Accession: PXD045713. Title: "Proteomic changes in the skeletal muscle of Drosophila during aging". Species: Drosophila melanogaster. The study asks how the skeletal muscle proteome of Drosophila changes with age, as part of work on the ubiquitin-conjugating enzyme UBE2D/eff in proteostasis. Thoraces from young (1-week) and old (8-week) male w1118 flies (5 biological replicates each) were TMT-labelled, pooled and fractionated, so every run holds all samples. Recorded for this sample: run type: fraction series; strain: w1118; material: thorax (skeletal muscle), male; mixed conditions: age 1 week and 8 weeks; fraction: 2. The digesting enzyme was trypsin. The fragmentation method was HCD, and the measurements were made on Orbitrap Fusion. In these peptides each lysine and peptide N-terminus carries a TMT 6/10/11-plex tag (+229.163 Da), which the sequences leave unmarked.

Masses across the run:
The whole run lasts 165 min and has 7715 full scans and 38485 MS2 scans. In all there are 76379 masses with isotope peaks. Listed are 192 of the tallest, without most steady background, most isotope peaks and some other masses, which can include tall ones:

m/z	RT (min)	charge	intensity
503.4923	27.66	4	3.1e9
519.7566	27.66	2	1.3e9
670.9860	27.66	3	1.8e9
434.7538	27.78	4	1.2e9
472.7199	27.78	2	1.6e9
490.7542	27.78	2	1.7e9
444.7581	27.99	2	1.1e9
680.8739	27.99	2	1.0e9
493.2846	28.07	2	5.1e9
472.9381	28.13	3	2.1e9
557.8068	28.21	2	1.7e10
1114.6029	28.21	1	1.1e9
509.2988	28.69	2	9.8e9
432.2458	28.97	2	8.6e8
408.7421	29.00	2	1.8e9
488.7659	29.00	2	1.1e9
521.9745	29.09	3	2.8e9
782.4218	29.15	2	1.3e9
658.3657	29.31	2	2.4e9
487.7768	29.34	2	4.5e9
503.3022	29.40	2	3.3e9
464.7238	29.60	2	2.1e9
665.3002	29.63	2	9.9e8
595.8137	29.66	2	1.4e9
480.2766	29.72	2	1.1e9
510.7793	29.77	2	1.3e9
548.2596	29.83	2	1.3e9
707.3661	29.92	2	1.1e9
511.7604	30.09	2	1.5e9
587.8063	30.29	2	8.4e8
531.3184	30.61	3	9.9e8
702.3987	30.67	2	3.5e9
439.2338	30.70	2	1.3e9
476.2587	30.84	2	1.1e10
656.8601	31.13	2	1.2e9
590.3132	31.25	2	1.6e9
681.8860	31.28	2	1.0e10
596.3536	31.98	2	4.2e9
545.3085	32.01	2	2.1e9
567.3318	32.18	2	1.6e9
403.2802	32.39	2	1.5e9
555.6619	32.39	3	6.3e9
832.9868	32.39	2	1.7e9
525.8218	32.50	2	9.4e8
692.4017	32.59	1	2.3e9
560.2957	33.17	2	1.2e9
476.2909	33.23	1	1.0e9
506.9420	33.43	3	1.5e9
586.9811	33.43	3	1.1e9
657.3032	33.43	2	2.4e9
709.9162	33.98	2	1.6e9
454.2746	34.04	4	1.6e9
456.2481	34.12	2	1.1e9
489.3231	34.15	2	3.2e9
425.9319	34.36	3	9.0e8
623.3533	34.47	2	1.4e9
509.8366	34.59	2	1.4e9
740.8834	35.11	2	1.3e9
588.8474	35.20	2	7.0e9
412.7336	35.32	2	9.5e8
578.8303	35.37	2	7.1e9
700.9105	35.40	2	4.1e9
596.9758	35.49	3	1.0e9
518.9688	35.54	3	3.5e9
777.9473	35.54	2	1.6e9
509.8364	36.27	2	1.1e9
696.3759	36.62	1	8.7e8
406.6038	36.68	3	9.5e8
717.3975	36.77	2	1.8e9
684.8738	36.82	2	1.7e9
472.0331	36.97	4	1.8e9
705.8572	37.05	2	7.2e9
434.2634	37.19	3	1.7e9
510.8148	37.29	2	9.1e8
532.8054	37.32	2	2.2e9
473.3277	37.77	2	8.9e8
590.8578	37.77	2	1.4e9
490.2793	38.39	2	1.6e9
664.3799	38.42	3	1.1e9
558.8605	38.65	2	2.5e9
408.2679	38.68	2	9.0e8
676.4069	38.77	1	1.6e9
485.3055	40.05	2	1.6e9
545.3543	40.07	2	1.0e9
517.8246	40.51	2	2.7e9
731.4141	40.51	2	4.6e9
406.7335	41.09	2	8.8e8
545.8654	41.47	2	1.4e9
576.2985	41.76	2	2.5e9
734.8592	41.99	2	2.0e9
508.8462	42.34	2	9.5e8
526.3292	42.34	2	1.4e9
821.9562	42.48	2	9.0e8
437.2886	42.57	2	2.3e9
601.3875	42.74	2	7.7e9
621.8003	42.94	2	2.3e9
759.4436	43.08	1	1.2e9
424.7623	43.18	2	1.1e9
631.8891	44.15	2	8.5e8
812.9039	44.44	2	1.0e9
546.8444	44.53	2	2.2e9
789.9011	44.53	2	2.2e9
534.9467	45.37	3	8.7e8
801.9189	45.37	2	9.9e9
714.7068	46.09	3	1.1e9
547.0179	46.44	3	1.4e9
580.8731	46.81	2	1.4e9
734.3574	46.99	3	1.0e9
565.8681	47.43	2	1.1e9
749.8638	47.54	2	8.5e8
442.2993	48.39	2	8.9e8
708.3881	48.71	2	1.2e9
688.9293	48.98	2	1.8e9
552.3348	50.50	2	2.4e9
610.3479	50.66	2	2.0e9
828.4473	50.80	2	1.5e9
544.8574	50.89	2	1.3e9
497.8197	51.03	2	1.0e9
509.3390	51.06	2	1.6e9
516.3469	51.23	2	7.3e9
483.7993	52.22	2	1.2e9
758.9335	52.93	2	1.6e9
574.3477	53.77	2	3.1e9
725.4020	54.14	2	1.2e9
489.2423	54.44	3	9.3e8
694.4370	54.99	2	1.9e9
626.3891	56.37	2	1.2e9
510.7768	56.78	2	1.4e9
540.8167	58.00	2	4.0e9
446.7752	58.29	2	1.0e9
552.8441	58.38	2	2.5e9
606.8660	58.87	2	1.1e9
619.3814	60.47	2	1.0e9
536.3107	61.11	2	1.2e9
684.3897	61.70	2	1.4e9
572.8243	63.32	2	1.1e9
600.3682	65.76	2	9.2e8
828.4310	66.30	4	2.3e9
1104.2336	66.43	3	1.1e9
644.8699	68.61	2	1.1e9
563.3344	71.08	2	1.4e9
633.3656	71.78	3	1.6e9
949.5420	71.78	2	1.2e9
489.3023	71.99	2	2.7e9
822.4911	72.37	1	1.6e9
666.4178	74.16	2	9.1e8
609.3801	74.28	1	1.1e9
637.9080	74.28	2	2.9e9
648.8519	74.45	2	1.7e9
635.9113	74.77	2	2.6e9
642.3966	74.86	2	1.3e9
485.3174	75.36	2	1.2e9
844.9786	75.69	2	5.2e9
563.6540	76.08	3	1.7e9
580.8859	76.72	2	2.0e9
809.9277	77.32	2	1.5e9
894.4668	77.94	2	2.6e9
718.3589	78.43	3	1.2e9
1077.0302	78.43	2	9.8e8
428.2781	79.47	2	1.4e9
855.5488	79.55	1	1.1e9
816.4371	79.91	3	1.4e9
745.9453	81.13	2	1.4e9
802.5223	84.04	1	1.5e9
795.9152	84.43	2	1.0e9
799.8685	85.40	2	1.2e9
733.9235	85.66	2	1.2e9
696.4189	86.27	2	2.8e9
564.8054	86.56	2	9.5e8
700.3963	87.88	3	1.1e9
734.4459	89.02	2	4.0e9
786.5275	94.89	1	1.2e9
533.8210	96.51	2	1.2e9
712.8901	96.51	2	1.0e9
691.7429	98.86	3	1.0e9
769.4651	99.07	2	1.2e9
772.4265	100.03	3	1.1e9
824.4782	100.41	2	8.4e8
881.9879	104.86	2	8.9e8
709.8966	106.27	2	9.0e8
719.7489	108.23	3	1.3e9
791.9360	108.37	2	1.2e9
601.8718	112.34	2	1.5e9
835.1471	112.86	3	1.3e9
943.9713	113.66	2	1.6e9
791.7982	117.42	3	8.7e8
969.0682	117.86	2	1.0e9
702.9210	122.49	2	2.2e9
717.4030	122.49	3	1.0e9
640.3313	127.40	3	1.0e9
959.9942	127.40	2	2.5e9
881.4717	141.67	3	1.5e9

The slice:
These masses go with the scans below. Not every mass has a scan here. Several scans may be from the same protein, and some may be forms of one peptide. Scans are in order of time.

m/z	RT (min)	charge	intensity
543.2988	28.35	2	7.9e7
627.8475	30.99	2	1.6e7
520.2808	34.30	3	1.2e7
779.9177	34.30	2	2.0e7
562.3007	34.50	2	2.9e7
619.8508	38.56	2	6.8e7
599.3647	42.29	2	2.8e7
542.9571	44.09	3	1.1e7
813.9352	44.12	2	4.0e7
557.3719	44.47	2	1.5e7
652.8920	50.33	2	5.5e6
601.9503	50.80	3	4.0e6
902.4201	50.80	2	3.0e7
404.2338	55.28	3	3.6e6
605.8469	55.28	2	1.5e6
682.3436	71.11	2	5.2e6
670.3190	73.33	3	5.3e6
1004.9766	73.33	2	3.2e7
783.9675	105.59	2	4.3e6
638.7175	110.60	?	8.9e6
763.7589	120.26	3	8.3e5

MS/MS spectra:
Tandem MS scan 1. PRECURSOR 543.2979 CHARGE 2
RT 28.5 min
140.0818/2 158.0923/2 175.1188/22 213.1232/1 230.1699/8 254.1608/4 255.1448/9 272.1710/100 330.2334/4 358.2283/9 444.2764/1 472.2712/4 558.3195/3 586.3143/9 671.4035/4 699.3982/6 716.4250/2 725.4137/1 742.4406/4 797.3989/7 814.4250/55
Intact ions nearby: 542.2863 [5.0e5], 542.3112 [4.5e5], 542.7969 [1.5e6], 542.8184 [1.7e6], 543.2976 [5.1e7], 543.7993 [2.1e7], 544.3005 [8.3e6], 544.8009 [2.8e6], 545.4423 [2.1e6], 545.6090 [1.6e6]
Possible identities:
1. QNNLDPR [probable]
From: Uncoordinated 115a, isoform B (Unc-115a, E1JIH3)
Annotated peaks: 158.0923 -> y1-NH3, 175.1188 -> y1, 230.1699 -> whole tag, 254.1608 -> y2-H2O, 255.1448 -> y2-NH3, 272.1710 -> y2, 330.2334 -> a1, 358.2283 -> b1, 444.2764 -> a2, 472.2712 -> b2, 558.3195 -> a3, 586.3143 -> b3, 671.4035 -> a4, 699.3982 -> b4, 797.3989 -> b5-NH3, 814.4250 -> b5

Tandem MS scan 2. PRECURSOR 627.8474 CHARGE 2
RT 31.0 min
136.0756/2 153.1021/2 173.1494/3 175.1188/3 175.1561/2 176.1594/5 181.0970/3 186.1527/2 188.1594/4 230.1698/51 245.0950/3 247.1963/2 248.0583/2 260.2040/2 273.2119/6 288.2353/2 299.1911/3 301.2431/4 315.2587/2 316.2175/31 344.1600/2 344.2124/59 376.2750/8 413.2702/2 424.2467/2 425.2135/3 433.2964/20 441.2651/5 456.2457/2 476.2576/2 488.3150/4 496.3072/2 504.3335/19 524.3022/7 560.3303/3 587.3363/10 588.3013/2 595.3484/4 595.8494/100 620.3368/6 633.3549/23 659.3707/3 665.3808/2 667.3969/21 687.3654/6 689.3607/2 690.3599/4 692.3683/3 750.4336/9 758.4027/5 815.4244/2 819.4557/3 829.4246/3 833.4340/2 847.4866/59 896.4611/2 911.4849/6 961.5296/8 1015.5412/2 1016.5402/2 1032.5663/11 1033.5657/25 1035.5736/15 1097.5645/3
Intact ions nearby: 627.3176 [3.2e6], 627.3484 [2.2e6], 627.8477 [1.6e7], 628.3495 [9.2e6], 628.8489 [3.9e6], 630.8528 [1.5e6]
Possible identities:
1. NPM(ox)YAGK [confident]
From: Integrin beta-PS (mys, P11584)
Annotated peaks: 136.0756 -> Imm-Y, 230.1698 -> whole tag, 316.2175 -> a1, 344.2124 -> b1, 376.2750 -> y1, 413.2702 -> a2, 424.2467 -> y6-CH4SO++, 433.2964 -> y2, 441.2651 -> b2, 456.2457 -> y6++, 504.3335 -> y3, 524.3022 -> b3-CH4SO, 588.3013 -> b3, 595.8494 -> prec-CH4SO++, 667.3969 -> y4, 687.3654 -> b4-CH4SO, 750.4336 -> y5-CH4SO, 758.4027 -> b5-CH4SO, 815.4244 -> b6-CH4SO, 847.4866 -> y6-CH4SO, 911.4849 -> y6

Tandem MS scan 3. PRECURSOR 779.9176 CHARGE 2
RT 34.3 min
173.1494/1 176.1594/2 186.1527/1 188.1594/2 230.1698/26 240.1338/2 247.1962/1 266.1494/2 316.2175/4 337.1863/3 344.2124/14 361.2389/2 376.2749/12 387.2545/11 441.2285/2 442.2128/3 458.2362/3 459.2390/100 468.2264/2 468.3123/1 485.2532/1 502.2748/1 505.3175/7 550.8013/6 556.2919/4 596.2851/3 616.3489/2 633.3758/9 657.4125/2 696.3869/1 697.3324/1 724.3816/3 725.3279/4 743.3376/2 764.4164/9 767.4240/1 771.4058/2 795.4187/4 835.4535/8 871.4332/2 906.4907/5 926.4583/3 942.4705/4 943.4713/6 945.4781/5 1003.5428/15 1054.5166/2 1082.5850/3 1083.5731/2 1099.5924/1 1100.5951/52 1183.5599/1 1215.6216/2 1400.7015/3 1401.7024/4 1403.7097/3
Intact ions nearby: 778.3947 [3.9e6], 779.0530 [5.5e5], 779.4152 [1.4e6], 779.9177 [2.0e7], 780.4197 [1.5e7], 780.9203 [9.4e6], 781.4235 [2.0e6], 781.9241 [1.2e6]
Possible identities:
1. NDPPAAMQEK [confident]
From: GH05942p (DmTOM1, Q9VSZ1)
Annotated peaks: 230.1698 -> whole tag, 240.1338 -> internal PAA, 266.1494 -> internal PPA, 316.2175 -> a1, 337.1863 -> internal PPAA, 344.2124 -> b1, 376.2749 -> y1, 441.2285 -> b2-H2O, 442.2128 -> b2-NH3, 459.2390 -> b2, 468.2264 -> internal PPAAM, 502.2748 -> y7++, 505.3175 -> y2, 550.8013 -> y8++, 556.2919 -> b3, 596.2851 -> internal PPAAMQ, 616.3489 -> y3-NH3, 633.3758 -> y3, 696.3869 -> a5, 724.3816 -> b5, 764.4164 -> y4, 767.4240 -> a6, 771.4058 -> prec-NH3++, 795.4187 -> b6, 835.4535 -> y5, 906.4907 -> y6, 926.4583 -> b7, 1003.5428 -> y7, 1054.5166 -> b8, 1082.5850 -> y8-H2O, 1083.5731 -> y8-NH3, 1100.5951 -> y8, 1183.5599 -> b9, 1215.6216 -> y9

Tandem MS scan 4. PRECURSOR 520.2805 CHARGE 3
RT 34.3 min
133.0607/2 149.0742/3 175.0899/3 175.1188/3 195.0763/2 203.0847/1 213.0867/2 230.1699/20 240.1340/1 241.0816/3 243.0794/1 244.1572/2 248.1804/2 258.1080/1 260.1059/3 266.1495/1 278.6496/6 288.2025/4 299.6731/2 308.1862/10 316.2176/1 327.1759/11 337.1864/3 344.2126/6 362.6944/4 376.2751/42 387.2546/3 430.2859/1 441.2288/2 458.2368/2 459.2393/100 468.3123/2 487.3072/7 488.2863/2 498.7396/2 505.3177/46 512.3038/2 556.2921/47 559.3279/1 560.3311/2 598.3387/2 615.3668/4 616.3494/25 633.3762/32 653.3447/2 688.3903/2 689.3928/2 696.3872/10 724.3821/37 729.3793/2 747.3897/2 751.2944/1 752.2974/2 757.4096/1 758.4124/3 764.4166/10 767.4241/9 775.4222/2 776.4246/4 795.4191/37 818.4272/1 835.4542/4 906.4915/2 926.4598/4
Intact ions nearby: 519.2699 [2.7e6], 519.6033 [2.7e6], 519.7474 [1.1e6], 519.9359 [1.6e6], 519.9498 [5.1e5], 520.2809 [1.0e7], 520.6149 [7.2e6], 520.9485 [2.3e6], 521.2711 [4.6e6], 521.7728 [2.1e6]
Same neutral mass as scan 3, in a different charge state and at about the same time. Shared peaks include that scan's b6, b7, y1, y2, y3, y4, y5 and y6.
Possible identities:
1. NDPPAAMQEK [confident]
From: GH05942p (DmTOM1, Q9VSZ1)
Annotated peaks: 175.0899 -> internal AM-CO, 203.0847 -> internal AM, 213.0867 -> internal DP, 230.1699 -> whole tag, 240.1340 -> internal PAA, 244.1572 -> y2-H2O++, 258.1080 -> internal QE, 260.1059 -> internal MQ, 266.1495 -> internal PPA, 308.1862 -> y3-H2O++, 316.2176 -> a1, 337.1864 -> internal PPAA, 344.2126 -> b1, 376.2751 -> y1, 441.2288 -> b2-H2O, 459.2393 -> b2, 487.3072 -> y2-H2O, 488.2863 -> y2-NH3, 505.3177 -> y2, 556.2921 -> b3, 615.3668 -> y3-H2O, 616.3494 -> y3-NH3, 633.3762 -> y3, 653.3447 -> b4, 696.3872 -> a5, 724.3821 -> b5, 747.3897 -> y4-NH3, 764.4166 -> y4, 767.4241 -> a6, 795.4191 -> b6, 818.4272 -> y5-NH3, 835.4542 -> y5, 906.4915 -> y6, 926.4598 -> b7

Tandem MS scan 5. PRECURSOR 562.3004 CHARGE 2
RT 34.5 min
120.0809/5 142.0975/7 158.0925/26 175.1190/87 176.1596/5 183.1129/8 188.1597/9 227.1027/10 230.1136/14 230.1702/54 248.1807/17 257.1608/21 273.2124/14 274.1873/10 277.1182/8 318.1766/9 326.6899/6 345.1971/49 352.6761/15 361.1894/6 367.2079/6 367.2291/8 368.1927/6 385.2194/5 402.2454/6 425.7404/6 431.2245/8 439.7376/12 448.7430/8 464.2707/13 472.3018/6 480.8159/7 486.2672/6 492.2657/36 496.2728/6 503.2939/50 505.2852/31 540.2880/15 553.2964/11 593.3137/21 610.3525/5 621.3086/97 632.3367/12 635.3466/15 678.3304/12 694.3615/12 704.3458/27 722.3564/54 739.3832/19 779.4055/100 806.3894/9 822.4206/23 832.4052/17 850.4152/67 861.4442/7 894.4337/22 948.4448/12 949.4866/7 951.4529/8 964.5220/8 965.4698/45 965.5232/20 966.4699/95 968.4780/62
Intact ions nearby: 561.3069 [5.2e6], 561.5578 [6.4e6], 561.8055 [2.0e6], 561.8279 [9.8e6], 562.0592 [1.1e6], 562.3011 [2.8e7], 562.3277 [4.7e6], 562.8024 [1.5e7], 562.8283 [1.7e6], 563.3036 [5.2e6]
Possible identities:
1. DFETQVR [confident]
From: Integrin alpha-PS3 (scb, O44386)
Annotated peaks: 120.0809 -> Imm-F, 158.0925 -> y1-NH3, 175.1190 -> y1, 230.1136 -> internal TQ, 230.1702 -> whole tag, 257.1608 -> y2-NH3, 274.1873 -> y2, 277.1182 -> internal FE, 345.1971 -> b1, 385.2194 -> y3-NH3, 402.2454 -> y3, 464.2707 -> a2, 486.2672 -> y4-NH3, 492.2657 -> b2, 503.2939 -> y4, 553.2964 -> prec-H2O++, 593.3137 -> a3, 621.3086 -> b3, 632.3367 -> y5, 694.3615 -> a4, 704.3458 -> b4-H2O, 722.3564 -> b4, 779.4055 -> y6, 822.4206 -> a5, 832.4052 -> b5-H2O, 850.4152 -> b5, 949.4866 -> b6

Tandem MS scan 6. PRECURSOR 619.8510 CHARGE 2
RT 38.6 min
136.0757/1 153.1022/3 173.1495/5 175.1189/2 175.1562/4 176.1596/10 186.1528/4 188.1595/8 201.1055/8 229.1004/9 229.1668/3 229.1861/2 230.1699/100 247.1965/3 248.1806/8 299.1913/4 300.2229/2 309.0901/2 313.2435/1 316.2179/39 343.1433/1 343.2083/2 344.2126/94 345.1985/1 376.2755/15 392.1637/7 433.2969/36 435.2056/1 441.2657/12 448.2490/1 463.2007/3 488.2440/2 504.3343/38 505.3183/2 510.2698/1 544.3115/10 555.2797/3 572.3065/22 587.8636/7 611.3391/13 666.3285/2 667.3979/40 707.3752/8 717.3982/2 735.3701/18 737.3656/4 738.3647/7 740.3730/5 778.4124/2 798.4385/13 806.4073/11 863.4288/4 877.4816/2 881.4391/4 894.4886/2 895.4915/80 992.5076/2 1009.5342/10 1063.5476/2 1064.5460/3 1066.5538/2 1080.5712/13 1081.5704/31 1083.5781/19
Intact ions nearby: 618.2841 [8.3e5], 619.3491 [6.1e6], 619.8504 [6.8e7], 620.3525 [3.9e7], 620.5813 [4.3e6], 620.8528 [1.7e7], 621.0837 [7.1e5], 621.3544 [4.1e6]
Relative to scan 2, the neutral mass is about 15.99 Da lighter. Recurring here: scan 2's b1, b2, y1, y2, y3 and y4. Moved by the same mass, divided by the ion's charge: that scan's b3 to 572.3065, y6 to 895.4915, y6++ to 448.2490.
Possible identities:
1. NPMYAGK [confident]
From: Integrin beta-PS (mys, P11584)
Annotated peaks: 136.0757 -> Imm-Y, 201.1055 -> internal PM-CO, 229.1004 -> internal PM, 230.1699 -> whole tag, 316.2179 -> a1, 344.2126 -> b1, 376.2755 -> y1, 392.1637 -> internal PMY, 433.2969 -> y2, 441.2657 -> b2, 448.2490 -> y6++, 463.2007 -> internal PMYA, 504.3343 -> y3, 544.3115 -> a3, 555.2797 -> b3-NH3, 572.3065 -> b3, 611.3391 -> prec-NH3++, 667.3979 -> y4, 707.3752 -> a4, 735.3701 -> b4, 778.4124 -> a5, 798.4385 -> y5, 806.4073 -> b5, 863.4288 -> b6, 895.4915 -> y6

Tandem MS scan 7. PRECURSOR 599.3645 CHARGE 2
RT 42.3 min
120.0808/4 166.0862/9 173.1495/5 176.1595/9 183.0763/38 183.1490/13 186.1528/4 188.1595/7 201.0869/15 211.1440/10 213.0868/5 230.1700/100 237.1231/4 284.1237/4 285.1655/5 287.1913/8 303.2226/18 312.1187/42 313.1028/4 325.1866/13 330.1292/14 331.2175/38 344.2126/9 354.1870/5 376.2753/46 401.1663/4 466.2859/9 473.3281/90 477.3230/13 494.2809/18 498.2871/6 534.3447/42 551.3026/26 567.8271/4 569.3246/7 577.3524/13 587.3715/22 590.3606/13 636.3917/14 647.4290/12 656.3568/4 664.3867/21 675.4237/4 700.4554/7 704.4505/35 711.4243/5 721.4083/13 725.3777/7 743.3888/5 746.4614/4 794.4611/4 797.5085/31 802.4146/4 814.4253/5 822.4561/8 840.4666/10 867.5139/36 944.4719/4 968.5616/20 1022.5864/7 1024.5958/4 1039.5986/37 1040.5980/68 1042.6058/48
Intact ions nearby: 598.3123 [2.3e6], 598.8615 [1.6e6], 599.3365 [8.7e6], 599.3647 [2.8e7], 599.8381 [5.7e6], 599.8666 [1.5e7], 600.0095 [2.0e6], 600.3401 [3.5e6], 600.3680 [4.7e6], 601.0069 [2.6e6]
Possible identities:
1. TYGLGTK [confident]
From: leucine--tRNA ligase (LeuRS, Q8MRF8)
Annotated peaks: 230.1700 -> whole tag, 303.2226 -> a1, 331.2175 -> b1, 344.2126 -> y5-NH3++, 376.2753 -> y1, 466.2859 -> a2, 477.3230 -> y2, 494.2809 -> b2, 534.3447 -> y3, 551.3026 -> b3, 590.3606 -> prec-H2O++, 636.3917 -> a4, 647.4290 -> y4, 664.3867 -> b4, 704.4505 -> y5, 721.4083 -> b5, 794.4611 -> a6, 822.4561 -> b6, 867.5139 -> y6

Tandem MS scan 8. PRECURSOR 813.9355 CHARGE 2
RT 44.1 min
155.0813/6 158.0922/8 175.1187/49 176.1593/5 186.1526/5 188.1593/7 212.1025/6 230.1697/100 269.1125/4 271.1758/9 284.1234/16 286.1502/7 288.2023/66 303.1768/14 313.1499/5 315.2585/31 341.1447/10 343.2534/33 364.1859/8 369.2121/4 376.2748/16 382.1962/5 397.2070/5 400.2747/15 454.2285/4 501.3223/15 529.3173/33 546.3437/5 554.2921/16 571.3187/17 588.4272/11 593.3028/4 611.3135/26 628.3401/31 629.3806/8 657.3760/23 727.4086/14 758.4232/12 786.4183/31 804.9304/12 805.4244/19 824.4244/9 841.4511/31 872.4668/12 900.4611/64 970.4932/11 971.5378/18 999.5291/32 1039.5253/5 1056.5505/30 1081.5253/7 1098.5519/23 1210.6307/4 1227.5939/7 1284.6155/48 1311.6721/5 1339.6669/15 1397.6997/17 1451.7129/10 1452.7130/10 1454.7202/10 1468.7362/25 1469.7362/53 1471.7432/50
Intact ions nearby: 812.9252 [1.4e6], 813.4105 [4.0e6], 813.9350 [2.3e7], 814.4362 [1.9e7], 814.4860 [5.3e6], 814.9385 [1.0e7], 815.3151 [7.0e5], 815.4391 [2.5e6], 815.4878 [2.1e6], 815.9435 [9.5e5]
Possible identities:
1. LGEQENVGPGEIR [confident]
From: Nuclear pore membrane glycoprotein 210 (Gp210, A1Z6H7)
Annotated peaks: 155.0813 -> internal GP, 158.0922 -> y1-NH3, 175.1187 -> y1, 212.1025 -> internal GPG, 230.1697 -> whole tag, 271.1758 -> y2-NH3, 284.1234 -> internal PGE, 288.2023 -> y2, 315.2585 -> a1, 341.1447 -> internal GPGE, 343.2534 -> b1, 397.2070 -> internal PGEI, 400.2747 -> b2, 501.3223 -> a3, 529.3173 -> b3, 554.2921 -> y5-NH3, 571.3187 -> y5, 611.3135 -> y6-NH3, 628.3401 -> y6, 629.3806 -> a4, 657.3760 -> b4, 727.4086 -> y7, 758.4232 -> a5, 786.4183 -> b5, 804.9304 -> prec-H2O++, 805.4244 -> prec-NH3++, 824.4244 -> y8-NH3, 841.4511 -> y8, 872.4668 -> a6, 900.4611 -> b6, 970.4932 -> y9, 971.5378 -> a7, 999.5291 -> b7, 1039.5253 -> b8-NH3, 1056.5505 -> b8, 1081.5253 -> y10-NH3, 1098.5519 -> y10, 1210.6307 -> b10, 1227.5939 -> y11, 1284.6155 -> y12, 1311.6721 -> a11, 1339.6669 -> b11

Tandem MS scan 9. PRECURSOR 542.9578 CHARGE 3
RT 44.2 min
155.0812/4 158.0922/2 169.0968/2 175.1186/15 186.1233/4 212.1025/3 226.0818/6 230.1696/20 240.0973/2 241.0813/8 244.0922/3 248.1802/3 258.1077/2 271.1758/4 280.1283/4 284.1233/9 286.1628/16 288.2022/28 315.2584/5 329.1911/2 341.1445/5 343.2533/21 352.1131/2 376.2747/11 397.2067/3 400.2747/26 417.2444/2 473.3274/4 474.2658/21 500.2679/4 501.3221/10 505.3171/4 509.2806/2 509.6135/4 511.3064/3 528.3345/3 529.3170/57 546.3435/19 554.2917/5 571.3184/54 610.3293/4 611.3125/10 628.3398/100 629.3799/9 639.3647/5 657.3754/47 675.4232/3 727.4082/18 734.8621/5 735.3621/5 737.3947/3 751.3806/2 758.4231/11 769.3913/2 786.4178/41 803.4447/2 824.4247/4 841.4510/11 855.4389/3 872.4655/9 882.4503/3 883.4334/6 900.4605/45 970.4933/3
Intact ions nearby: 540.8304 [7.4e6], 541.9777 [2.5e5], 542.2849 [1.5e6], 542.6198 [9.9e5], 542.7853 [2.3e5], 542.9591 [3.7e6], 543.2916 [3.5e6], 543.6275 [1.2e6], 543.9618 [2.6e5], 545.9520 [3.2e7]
The same neutral mass as scan 8, in a different charge state and at about the same time. Shared peaks include that scan's b6, y1, y2, y5, y6, y7, y8 and y9.
Possible identities:
1. LGEQENVGPGEIR [confident]
From: Nuclear pore membrane glycoprotein 210 (Gp210, A1Z6H7)
Annotated peaks: 155.0812 -> internal GP, 158.0922 -> y1-NH3, 175.1186 -> y1, 212.1025 -> internal GPG, 226.0818 -> internal EN-H2O, 230.1696 -> whole tag, 240.0973 -> internal EQ-H2O, 244.0922 -> internal EN, 258.1077 -> internal EQ, 271.1758 -> y2-NH3, 284.1233 -> internal PGE, 286.1628 -> y5++, 288.2022 -> y2, 315.2584 -> a1, 341.1445 -> internal GPGE, 343.2533 -> b1, 397.2067 -> internal PGEI, 400.2747 -> b2, 417.2444 -> y3, 474.2658 -> y4, 501.3221 -> a3, 511.3064 -> b3-H2O, 529.3170 -> b3, 554.2917 -> y5-NH3, 571.3184 -> y5, 610.3293 -> y6-H2O, 611.3125 -> y6-NH3, 628.3398 -> y6, 629.3799 -> a4, 639.3647 -> b4-H2O, 657.3754 -> b4, 727.4082 -> y7, 758.4231 -> a5, 769.3913 -> b5-NH3, 786.4178 -> b5, 824.4247 -> y8-NH3, 841.4510 -> y8, 872.4655 -> a6, 882.4503 -> b6-H2O, 883.4334 -> b6-NH3, 900.4605 -> b6, 970.4933 -> y9

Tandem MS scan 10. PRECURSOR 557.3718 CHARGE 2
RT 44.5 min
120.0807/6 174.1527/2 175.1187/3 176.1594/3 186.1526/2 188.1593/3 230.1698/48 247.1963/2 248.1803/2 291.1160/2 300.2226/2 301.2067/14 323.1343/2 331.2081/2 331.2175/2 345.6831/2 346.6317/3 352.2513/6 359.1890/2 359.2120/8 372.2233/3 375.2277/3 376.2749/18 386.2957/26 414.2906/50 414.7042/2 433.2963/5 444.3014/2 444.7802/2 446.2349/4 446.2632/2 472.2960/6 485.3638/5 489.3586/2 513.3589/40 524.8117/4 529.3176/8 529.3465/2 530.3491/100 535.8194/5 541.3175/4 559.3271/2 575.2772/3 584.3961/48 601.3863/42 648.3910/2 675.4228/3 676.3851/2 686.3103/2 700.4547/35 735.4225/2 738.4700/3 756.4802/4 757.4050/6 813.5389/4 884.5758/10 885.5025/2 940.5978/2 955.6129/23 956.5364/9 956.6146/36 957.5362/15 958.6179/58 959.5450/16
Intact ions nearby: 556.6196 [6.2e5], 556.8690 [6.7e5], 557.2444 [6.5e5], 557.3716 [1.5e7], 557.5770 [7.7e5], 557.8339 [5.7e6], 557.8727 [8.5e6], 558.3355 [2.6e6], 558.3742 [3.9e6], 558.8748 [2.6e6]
Possible identities:
1. ALVAPGK [confident]
From: Fructose-bisphosphate aldolase (Aldol, Q9VBF5)
Annotated peaks: 230.1698 -> whole tag, 301.2067 -> b1, 376.2749 -> y1, 386.2957 -> a2, 414.2906 -> b2, 433.2963 -> y2, 485.3638 -> a3, 513.3589 -> b3, 530.3491 -> y3, 584.3961 -> b4, 601.3863 -> y4, 700.4547 -> y5, 738.4700 -> b6, 813.5389 -> y6

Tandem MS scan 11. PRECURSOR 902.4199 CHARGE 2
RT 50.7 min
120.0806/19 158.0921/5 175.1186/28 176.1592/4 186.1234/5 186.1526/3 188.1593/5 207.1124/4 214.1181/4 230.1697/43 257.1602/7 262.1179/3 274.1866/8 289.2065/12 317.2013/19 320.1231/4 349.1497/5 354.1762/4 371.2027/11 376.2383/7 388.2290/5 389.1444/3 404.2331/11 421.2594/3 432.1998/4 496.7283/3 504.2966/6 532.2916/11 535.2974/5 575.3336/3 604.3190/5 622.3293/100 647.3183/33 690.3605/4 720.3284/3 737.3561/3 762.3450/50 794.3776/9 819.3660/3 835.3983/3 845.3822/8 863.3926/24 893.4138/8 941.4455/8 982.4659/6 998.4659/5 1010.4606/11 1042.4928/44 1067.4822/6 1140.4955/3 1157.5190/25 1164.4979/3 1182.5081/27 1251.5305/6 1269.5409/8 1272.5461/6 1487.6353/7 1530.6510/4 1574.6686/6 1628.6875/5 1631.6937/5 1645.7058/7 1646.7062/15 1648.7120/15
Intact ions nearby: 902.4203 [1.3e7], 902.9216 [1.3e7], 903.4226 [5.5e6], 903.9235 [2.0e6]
Possible identities:
1. SSQDDTFGDSFNVR [confident]
From: Nuclear pore membrane glycoprotein 210 (Gp210, A1Z6H7)
Annotated peaks: 120.0806 -> Imm-F, 158.0921 -> y1-NH3, 175.1186 -> y1, 186.1234 -> internal NV-CO, 214.1181 -> internal NV, 230.1697 -> whole tag, 257.1602 -> y2-NH3, 262.1179 -> internal FN, 274.1866 -> y2, 289.2065 -> a1, 317.2013 -> b1, 320.1231 -> internal FGD, 349.1497 -> internal SFN, 371.2027 -> y3-NH3, 376.2383 -> a2, 388.2290 -> y3, 404.2331 -> b2, 504.2966 -> a3, 532.2916 -> b3, 535.2974 -> y4, 604.3190 -> y5-H2O, 622.3293 -> y5, 647.3183 -> b4, 720.3284 -> y6-NH3, 737.3561 -> y6, 762.3450 -> b5, 794.3776 -> y7, 835.3983 -> a6, 845.3822 -> b6-H2O, 863.3926 -> b6, 893.4138 -> prec-H2O++, 941.4455 -> y8, 982.4659 -> a7, 1010.4606 -> b7, 1042.4928 -> y9, 1067.4822 -> b8, 1140.4955 -> y10-NH3, 1157.5190 -> y10, 1164.4979 -> b9-H2O, 1182.5081 -> b9, 1251.5305 -> b10-H2O, 1269.5409 -> b10, 1272.5461 -> y11, 1487.6353 -> y13, 1530.6510 -> b12

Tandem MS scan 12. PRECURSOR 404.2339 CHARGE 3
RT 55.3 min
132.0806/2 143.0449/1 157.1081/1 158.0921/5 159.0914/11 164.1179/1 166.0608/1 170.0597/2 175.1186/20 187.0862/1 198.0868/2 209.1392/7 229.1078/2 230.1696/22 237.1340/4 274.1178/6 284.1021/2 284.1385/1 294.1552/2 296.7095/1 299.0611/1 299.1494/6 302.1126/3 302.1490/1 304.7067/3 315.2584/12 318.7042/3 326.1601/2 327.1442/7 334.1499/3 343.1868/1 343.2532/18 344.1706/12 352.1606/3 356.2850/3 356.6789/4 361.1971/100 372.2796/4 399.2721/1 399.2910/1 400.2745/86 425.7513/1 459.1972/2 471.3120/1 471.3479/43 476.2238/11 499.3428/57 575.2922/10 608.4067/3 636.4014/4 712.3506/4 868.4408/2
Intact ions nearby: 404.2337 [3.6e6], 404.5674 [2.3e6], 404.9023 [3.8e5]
Possible identities:
1. IGVHVDWR [confident]
From: leucine--tRNA ligase (LeuRS, Q8MRF8)
Annotated peaks: 157.1081 -> y1-H2O, 158.0921 -> y1-NH3, 159.0914 -> Imm-W, 175.1186 -> y1, 209.1392 -> internal VH-CO, 230.1696 -> whole tag, 237.1340 -> internal VH, 274.1178 -> internal DW-CO, 294.1552 -> internal GVH, 302.1126 -> internal DW, 315.2584 -> a1, 318.7042 -> b4++, 343.1868 -> y2-H2O, 343.2532 -> b1, 344.1706 -> y2-NH3, 352.1606 -> internal HVD, 356.6789 -> y5++, 361.1971 -> y2, 372.2796 -> a2, 400.2745 -> b2, 425.7513 -> b6++, 459.1972 -> y3-NH3, 471.3479 -> a3, 476.2238 -> y3, 499.3428 -> b3, 575.2922 -> y4, 608.4067 -> a4, 636.4014 -> b4, 712.3506 -> y5, 868.4408 -> y7

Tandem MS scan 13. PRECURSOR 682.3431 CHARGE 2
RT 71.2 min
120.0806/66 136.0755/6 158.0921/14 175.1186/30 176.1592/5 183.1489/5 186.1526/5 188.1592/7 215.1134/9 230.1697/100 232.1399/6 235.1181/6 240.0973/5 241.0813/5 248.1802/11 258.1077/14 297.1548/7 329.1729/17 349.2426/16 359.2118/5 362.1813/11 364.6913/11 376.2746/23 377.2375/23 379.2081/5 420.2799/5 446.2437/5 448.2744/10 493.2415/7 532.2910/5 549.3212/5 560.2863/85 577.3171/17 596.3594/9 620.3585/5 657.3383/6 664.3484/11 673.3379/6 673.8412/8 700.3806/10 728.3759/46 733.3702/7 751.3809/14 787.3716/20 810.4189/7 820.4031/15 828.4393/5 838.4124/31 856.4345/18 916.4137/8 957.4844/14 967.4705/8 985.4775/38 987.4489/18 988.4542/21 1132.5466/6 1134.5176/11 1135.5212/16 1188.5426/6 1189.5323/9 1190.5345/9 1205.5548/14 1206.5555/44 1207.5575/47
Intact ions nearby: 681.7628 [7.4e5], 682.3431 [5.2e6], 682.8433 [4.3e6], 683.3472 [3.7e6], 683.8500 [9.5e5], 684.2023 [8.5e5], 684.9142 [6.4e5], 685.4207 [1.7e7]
Possible identities:
1. FAESSSFFGR [confident]
From: AT04491p (Dmel\CG14314, Q9VEB7)
Annotated peaks: 120.0806 -> Imm-F, 158.0921 -> y1-NH3, 175.1186 -> y1, 215.1134 -> y2-NH3, 230.1697 -> whole tag, 232.1399 -> y2, 349.2426 -> a1, 362.1813 -> y3-NH3, 377.2375 -> b1, 379.2081 -> y3, 420.2799 -> a2, 448.2744 -> b2, 549.3212 -> a3, 577.3171 -> b3, 664.3484 -> b4, 673.3379 -> prec-H2O++, 673.8412 -> prec-H2O++ 13C, 733.3702 -> b5-H2O, 751.3809 -> b5, 787.3716 -> y7, 810.4189 -> a6, 820.4031 -> b6-H2O, 838.4124 -> b6, 916.4137 -> y8, 957.4844 -> a7, 967.4705 -> b7-H2O, 985.4775 -> b7, 987.4489 -> y9, 988.4542 -> y9 13C, 1132.5466 -> b8

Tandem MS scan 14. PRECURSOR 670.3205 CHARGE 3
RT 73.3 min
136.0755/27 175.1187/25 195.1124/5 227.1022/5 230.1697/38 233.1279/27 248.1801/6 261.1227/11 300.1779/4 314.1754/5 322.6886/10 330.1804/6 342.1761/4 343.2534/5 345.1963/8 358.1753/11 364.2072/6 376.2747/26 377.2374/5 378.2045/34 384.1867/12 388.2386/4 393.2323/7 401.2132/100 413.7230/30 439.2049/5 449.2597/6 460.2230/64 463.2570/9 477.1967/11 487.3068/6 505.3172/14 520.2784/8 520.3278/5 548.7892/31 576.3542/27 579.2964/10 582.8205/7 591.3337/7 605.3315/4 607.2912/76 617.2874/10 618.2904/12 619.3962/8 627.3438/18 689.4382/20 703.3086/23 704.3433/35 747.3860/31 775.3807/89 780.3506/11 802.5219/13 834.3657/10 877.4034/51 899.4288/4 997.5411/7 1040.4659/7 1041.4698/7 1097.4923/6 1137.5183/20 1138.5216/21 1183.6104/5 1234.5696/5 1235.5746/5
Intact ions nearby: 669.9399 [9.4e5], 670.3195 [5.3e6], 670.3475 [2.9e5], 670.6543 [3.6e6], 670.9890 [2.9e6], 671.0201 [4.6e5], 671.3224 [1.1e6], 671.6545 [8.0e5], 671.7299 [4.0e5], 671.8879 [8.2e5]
Possible identities:
1. DDFPAPPYPYTDPER [confident]
From: Uncoordinated 115a, isoform B (Unc-115a, E1JIH3)
Annotated peaks: 136.0755 -> Imm-Y, 175.1187 -> y1, 195.1124 -> internal PP, 227.1022 -> internal PE, 230.1697 -> whole tag, 233.1279 -> internal PY-CO, 261.1227 -> internal PY, 345.1963 -> b1, 358.1753 -> internal PPY, 384.1867 -> y3-NH3, 401.2132 -> y3, 439.2049 -> y7++, 460.2230 -> b2, 477.1967 -> internal PYTD, 579.2964 -> a3, 607.2912 -> b3, 617.2874 -> y5, 618.2904 -> internal PPYPY, 704.3433 -> b4, 747.3860 -> a5, 775.3807 -> b5, 780.3506 -> y6, 877.4034 -> y7, 1040.4659 -> y8, 1041.4698 -> y8 13C, 1137.5183 -> y9, 1138.5216 -> y9 13C, 1234.5696 -> y10, 1235.5746 -> y10 13C
Another precursor seems to contribute: YPHQAVNGLLLAEK, charge 3, m/z 671.06; its peaks: 376.2747 -> y1, 505.3172 -> y2, 576.3542 -> y3, 627.3438 -> b3, 689.4382 -> y4, 802.5219 -> y5

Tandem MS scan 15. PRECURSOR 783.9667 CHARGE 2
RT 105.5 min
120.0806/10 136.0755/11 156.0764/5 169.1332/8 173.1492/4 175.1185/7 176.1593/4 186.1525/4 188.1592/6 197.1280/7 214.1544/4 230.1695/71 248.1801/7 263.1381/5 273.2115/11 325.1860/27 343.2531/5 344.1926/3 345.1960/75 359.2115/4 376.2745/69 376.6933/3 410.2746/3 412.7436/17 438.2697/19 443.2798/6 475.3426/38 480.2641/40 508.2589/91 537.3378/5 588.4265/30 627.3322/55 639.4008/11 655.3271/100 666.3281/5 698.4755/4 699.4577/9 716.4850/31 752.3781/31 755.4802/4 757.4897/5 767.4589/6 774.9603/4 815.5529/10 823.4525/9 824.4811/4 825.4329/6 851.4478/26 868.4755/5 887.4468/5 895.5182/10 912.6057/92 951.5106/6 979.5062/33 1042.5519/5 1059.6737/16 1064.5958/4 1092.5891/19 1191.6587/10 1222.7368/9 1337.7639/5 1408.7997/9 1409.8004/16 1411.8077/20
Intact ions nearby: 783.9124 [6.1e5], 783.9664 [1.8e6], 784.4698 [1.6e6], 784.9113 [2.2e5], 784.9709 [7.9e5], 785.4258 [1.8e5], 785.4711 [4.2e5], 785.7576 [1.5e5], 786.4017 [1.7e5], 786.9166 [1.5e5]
Possible identities:
1. DYFPVQLVK [confident]
From: Acyltransferase (Dmel\CG1941, Q7JYK2)
Annotated peaks: 120.0806 -> Imm-F, 136.0755 -> Imm-Y, 169.1332 -> internal PV-CO, 197.1280 -> internal PV, 230.1695 -> whole tag, 325.1860 -> internal PVQ, 345.1960 -> b1, 376.2745 -> y1, 438.2697 -> internal PVQL, 475.3426 -> y2, 480.2641 -> a2, 508.2589 -> b2, 537.3378 -> internal PVQLV, 588.4265 -> y3, 627.3322 -> a3, 655.3271 -> b3, 698.4755 -> y4-H2O, 699.4577 -> y4-NH3, 716.4850 -> y4, 752.3781 -> b4, 774.9603 -> prec-H2O++, 815.5529 -> y5, 823.4525 -> a5, 851.4478 -> b5, 912.6057 -> y6, 951.5106 -> a6, 979.5062 -> b6, 1059.6737 -> y7, 1064.5958 -> a7, 1092.5891 -> b7, 1191.6587 -> b8, 1222.7368 -> y8

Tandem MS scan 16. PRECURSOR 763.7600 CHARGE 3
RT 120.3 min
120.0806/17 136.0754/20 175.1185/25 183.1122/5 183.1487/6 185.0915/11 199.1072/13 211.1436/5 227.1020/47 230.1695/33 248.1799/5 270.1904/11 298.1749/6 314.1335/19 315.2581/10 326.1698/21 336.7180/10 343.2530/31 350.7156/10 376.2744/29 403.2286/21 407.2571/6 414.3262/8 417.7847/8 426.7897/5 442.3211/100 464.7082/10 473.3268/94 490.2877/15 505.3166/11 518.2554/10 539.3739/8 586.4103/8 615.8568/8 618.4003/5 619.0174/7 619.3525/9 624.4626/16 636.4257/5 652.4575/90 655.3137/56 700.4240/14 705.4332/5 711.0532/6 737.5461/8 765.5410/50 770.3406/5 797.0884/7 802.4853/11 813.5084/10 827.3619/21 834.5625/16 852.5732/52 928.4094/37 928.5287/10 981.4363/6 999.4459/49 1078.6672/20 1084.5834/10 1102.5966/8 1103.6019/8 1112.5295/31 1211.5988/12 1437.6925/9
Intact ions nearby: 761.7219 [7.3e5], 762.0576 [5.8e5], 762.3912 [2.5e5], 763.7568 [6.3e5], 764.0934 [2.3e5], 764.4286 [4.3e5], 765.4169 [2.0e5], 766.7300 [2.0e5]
Possible identities:
1. LVPIISPEVLATGDHDLDR [confident]
From: Fructose-bisphosphate aldolase (Aldol, Q9VBF5)
Annotated peaks: 175.1185 -> y1, 183.1487 -> internal PI-CO, 185.0915 -> internal SP, 199.1072 -> internal PE-CO, 211.1436 -> internal PI, 227.1020 -> internal PE, 230.1695 -> whole tag, 298.1749 -> internal ISP, 314.1335 -> internal SPE, 315.2581 -> a1, 326.1698 -> internal PEV, 343.2530 -> b1, 403.2286 -> y3, 414.3262 -> a2, 442.3211 -> b2, 464.7082 -> y8++, 518.2554 -> y4, 539.3739 -> b3, 624.4626 -> a4, 652.4575 -> b4, 655.3137 -> y5, 737.5461 -> a5, 765.5410 -> b5, 770.3406 -> y6, 827.3619 -> y7, 834.5625 -> b6-H2O, 852.5732 -> b6, 928.4094 -> y8, 981.4363 -> y9-H2O, 999.4459 -> y9, 1078.6672 -> b8, 1112.5295 -> y10, 1211.5988 -> y11, 1437.6925 -> y13

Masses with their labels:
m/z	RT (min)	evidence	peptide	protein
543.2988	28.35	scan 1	QNNLDPR	Unc-115a
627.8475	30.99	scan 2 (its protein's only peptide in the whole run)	NPM(ox)YAGK	mys (rests on one peptide)
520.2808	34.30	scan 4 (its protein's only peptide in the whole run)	NDPPAAMQEK	DmTOM1 (rests on one peptide)
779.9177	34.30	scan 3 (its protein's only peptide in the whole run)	NDPPAAMQEK	DmTOM1 (rests on one peptide)
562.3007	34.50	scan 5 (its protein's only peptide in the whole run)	DFETQVR	scb (rests on one peptide)
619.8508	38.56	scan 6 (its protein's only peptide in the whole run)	NPMYAGK	mys (rests on one peptide)
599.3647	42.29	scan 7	TYGLGTK	LeuRS
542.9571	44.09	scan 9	LGEQENVGPGEIR	Gp210
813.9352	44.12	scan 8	LGEQENVGPGEIR	Gp210
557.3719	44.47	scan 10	ALVAPGK	Aldol
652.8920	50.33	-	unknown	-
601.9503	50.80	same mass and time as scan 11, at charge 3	SSQDDTFGDSFNVR	Gp210
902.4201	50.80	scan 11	SSQDDTFGDSFNVR	Gp210
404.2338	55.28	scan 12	IGVHVDWR	LeuRS
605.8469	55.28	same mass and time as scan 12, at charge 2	IGVHVDWR	LeuRS
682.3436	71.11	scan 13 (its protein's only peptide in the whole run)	FAESSSFFGR	AT04491p (Q9VEB7) (rests on one peptide)
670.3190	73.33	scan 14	DDFPAPPYPYTDPER	Unc-115a
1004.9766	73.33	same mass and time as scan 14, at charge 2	DDFPAPPYPYTDPER	Unc-115a
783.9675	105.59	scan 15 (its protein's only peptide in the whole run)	DYFPVQLVK	Acyltransferase (Q7JYK2) (rests on one peptide)
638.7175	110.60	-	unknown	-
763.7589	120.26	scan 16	LVPIISPEVLATGDHDLDR	Aldol

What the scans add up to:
- Scans 1 and 14: 2 peptides of Uncoordinated 115a, isoform B (Unc-115a, E1JIH3). These scans cover residues 520-534 and 606-612 of its 844 residues.
- Scans 7 and 12: 2 peptides of leucine--tRNA ligase (LeuRS, Q8MRF8). These scans cover residues 196-203 and 576-582 of its 1182 residues.
- Scans 8, 9 and 11: 2 peptides of Nuclear pore membrane glycoprotein 210 (Gp210, A1Z6H7). These scans cover residues 1023-1035 and 1825-1838 of its 1876 residues.
- Scans 10 and 16: 2 peptides of Fructose-bisphosphate aldolase (Aldol, Q9VBF5). These scans cover residues 22-28 and 183-201 of its 364 residues.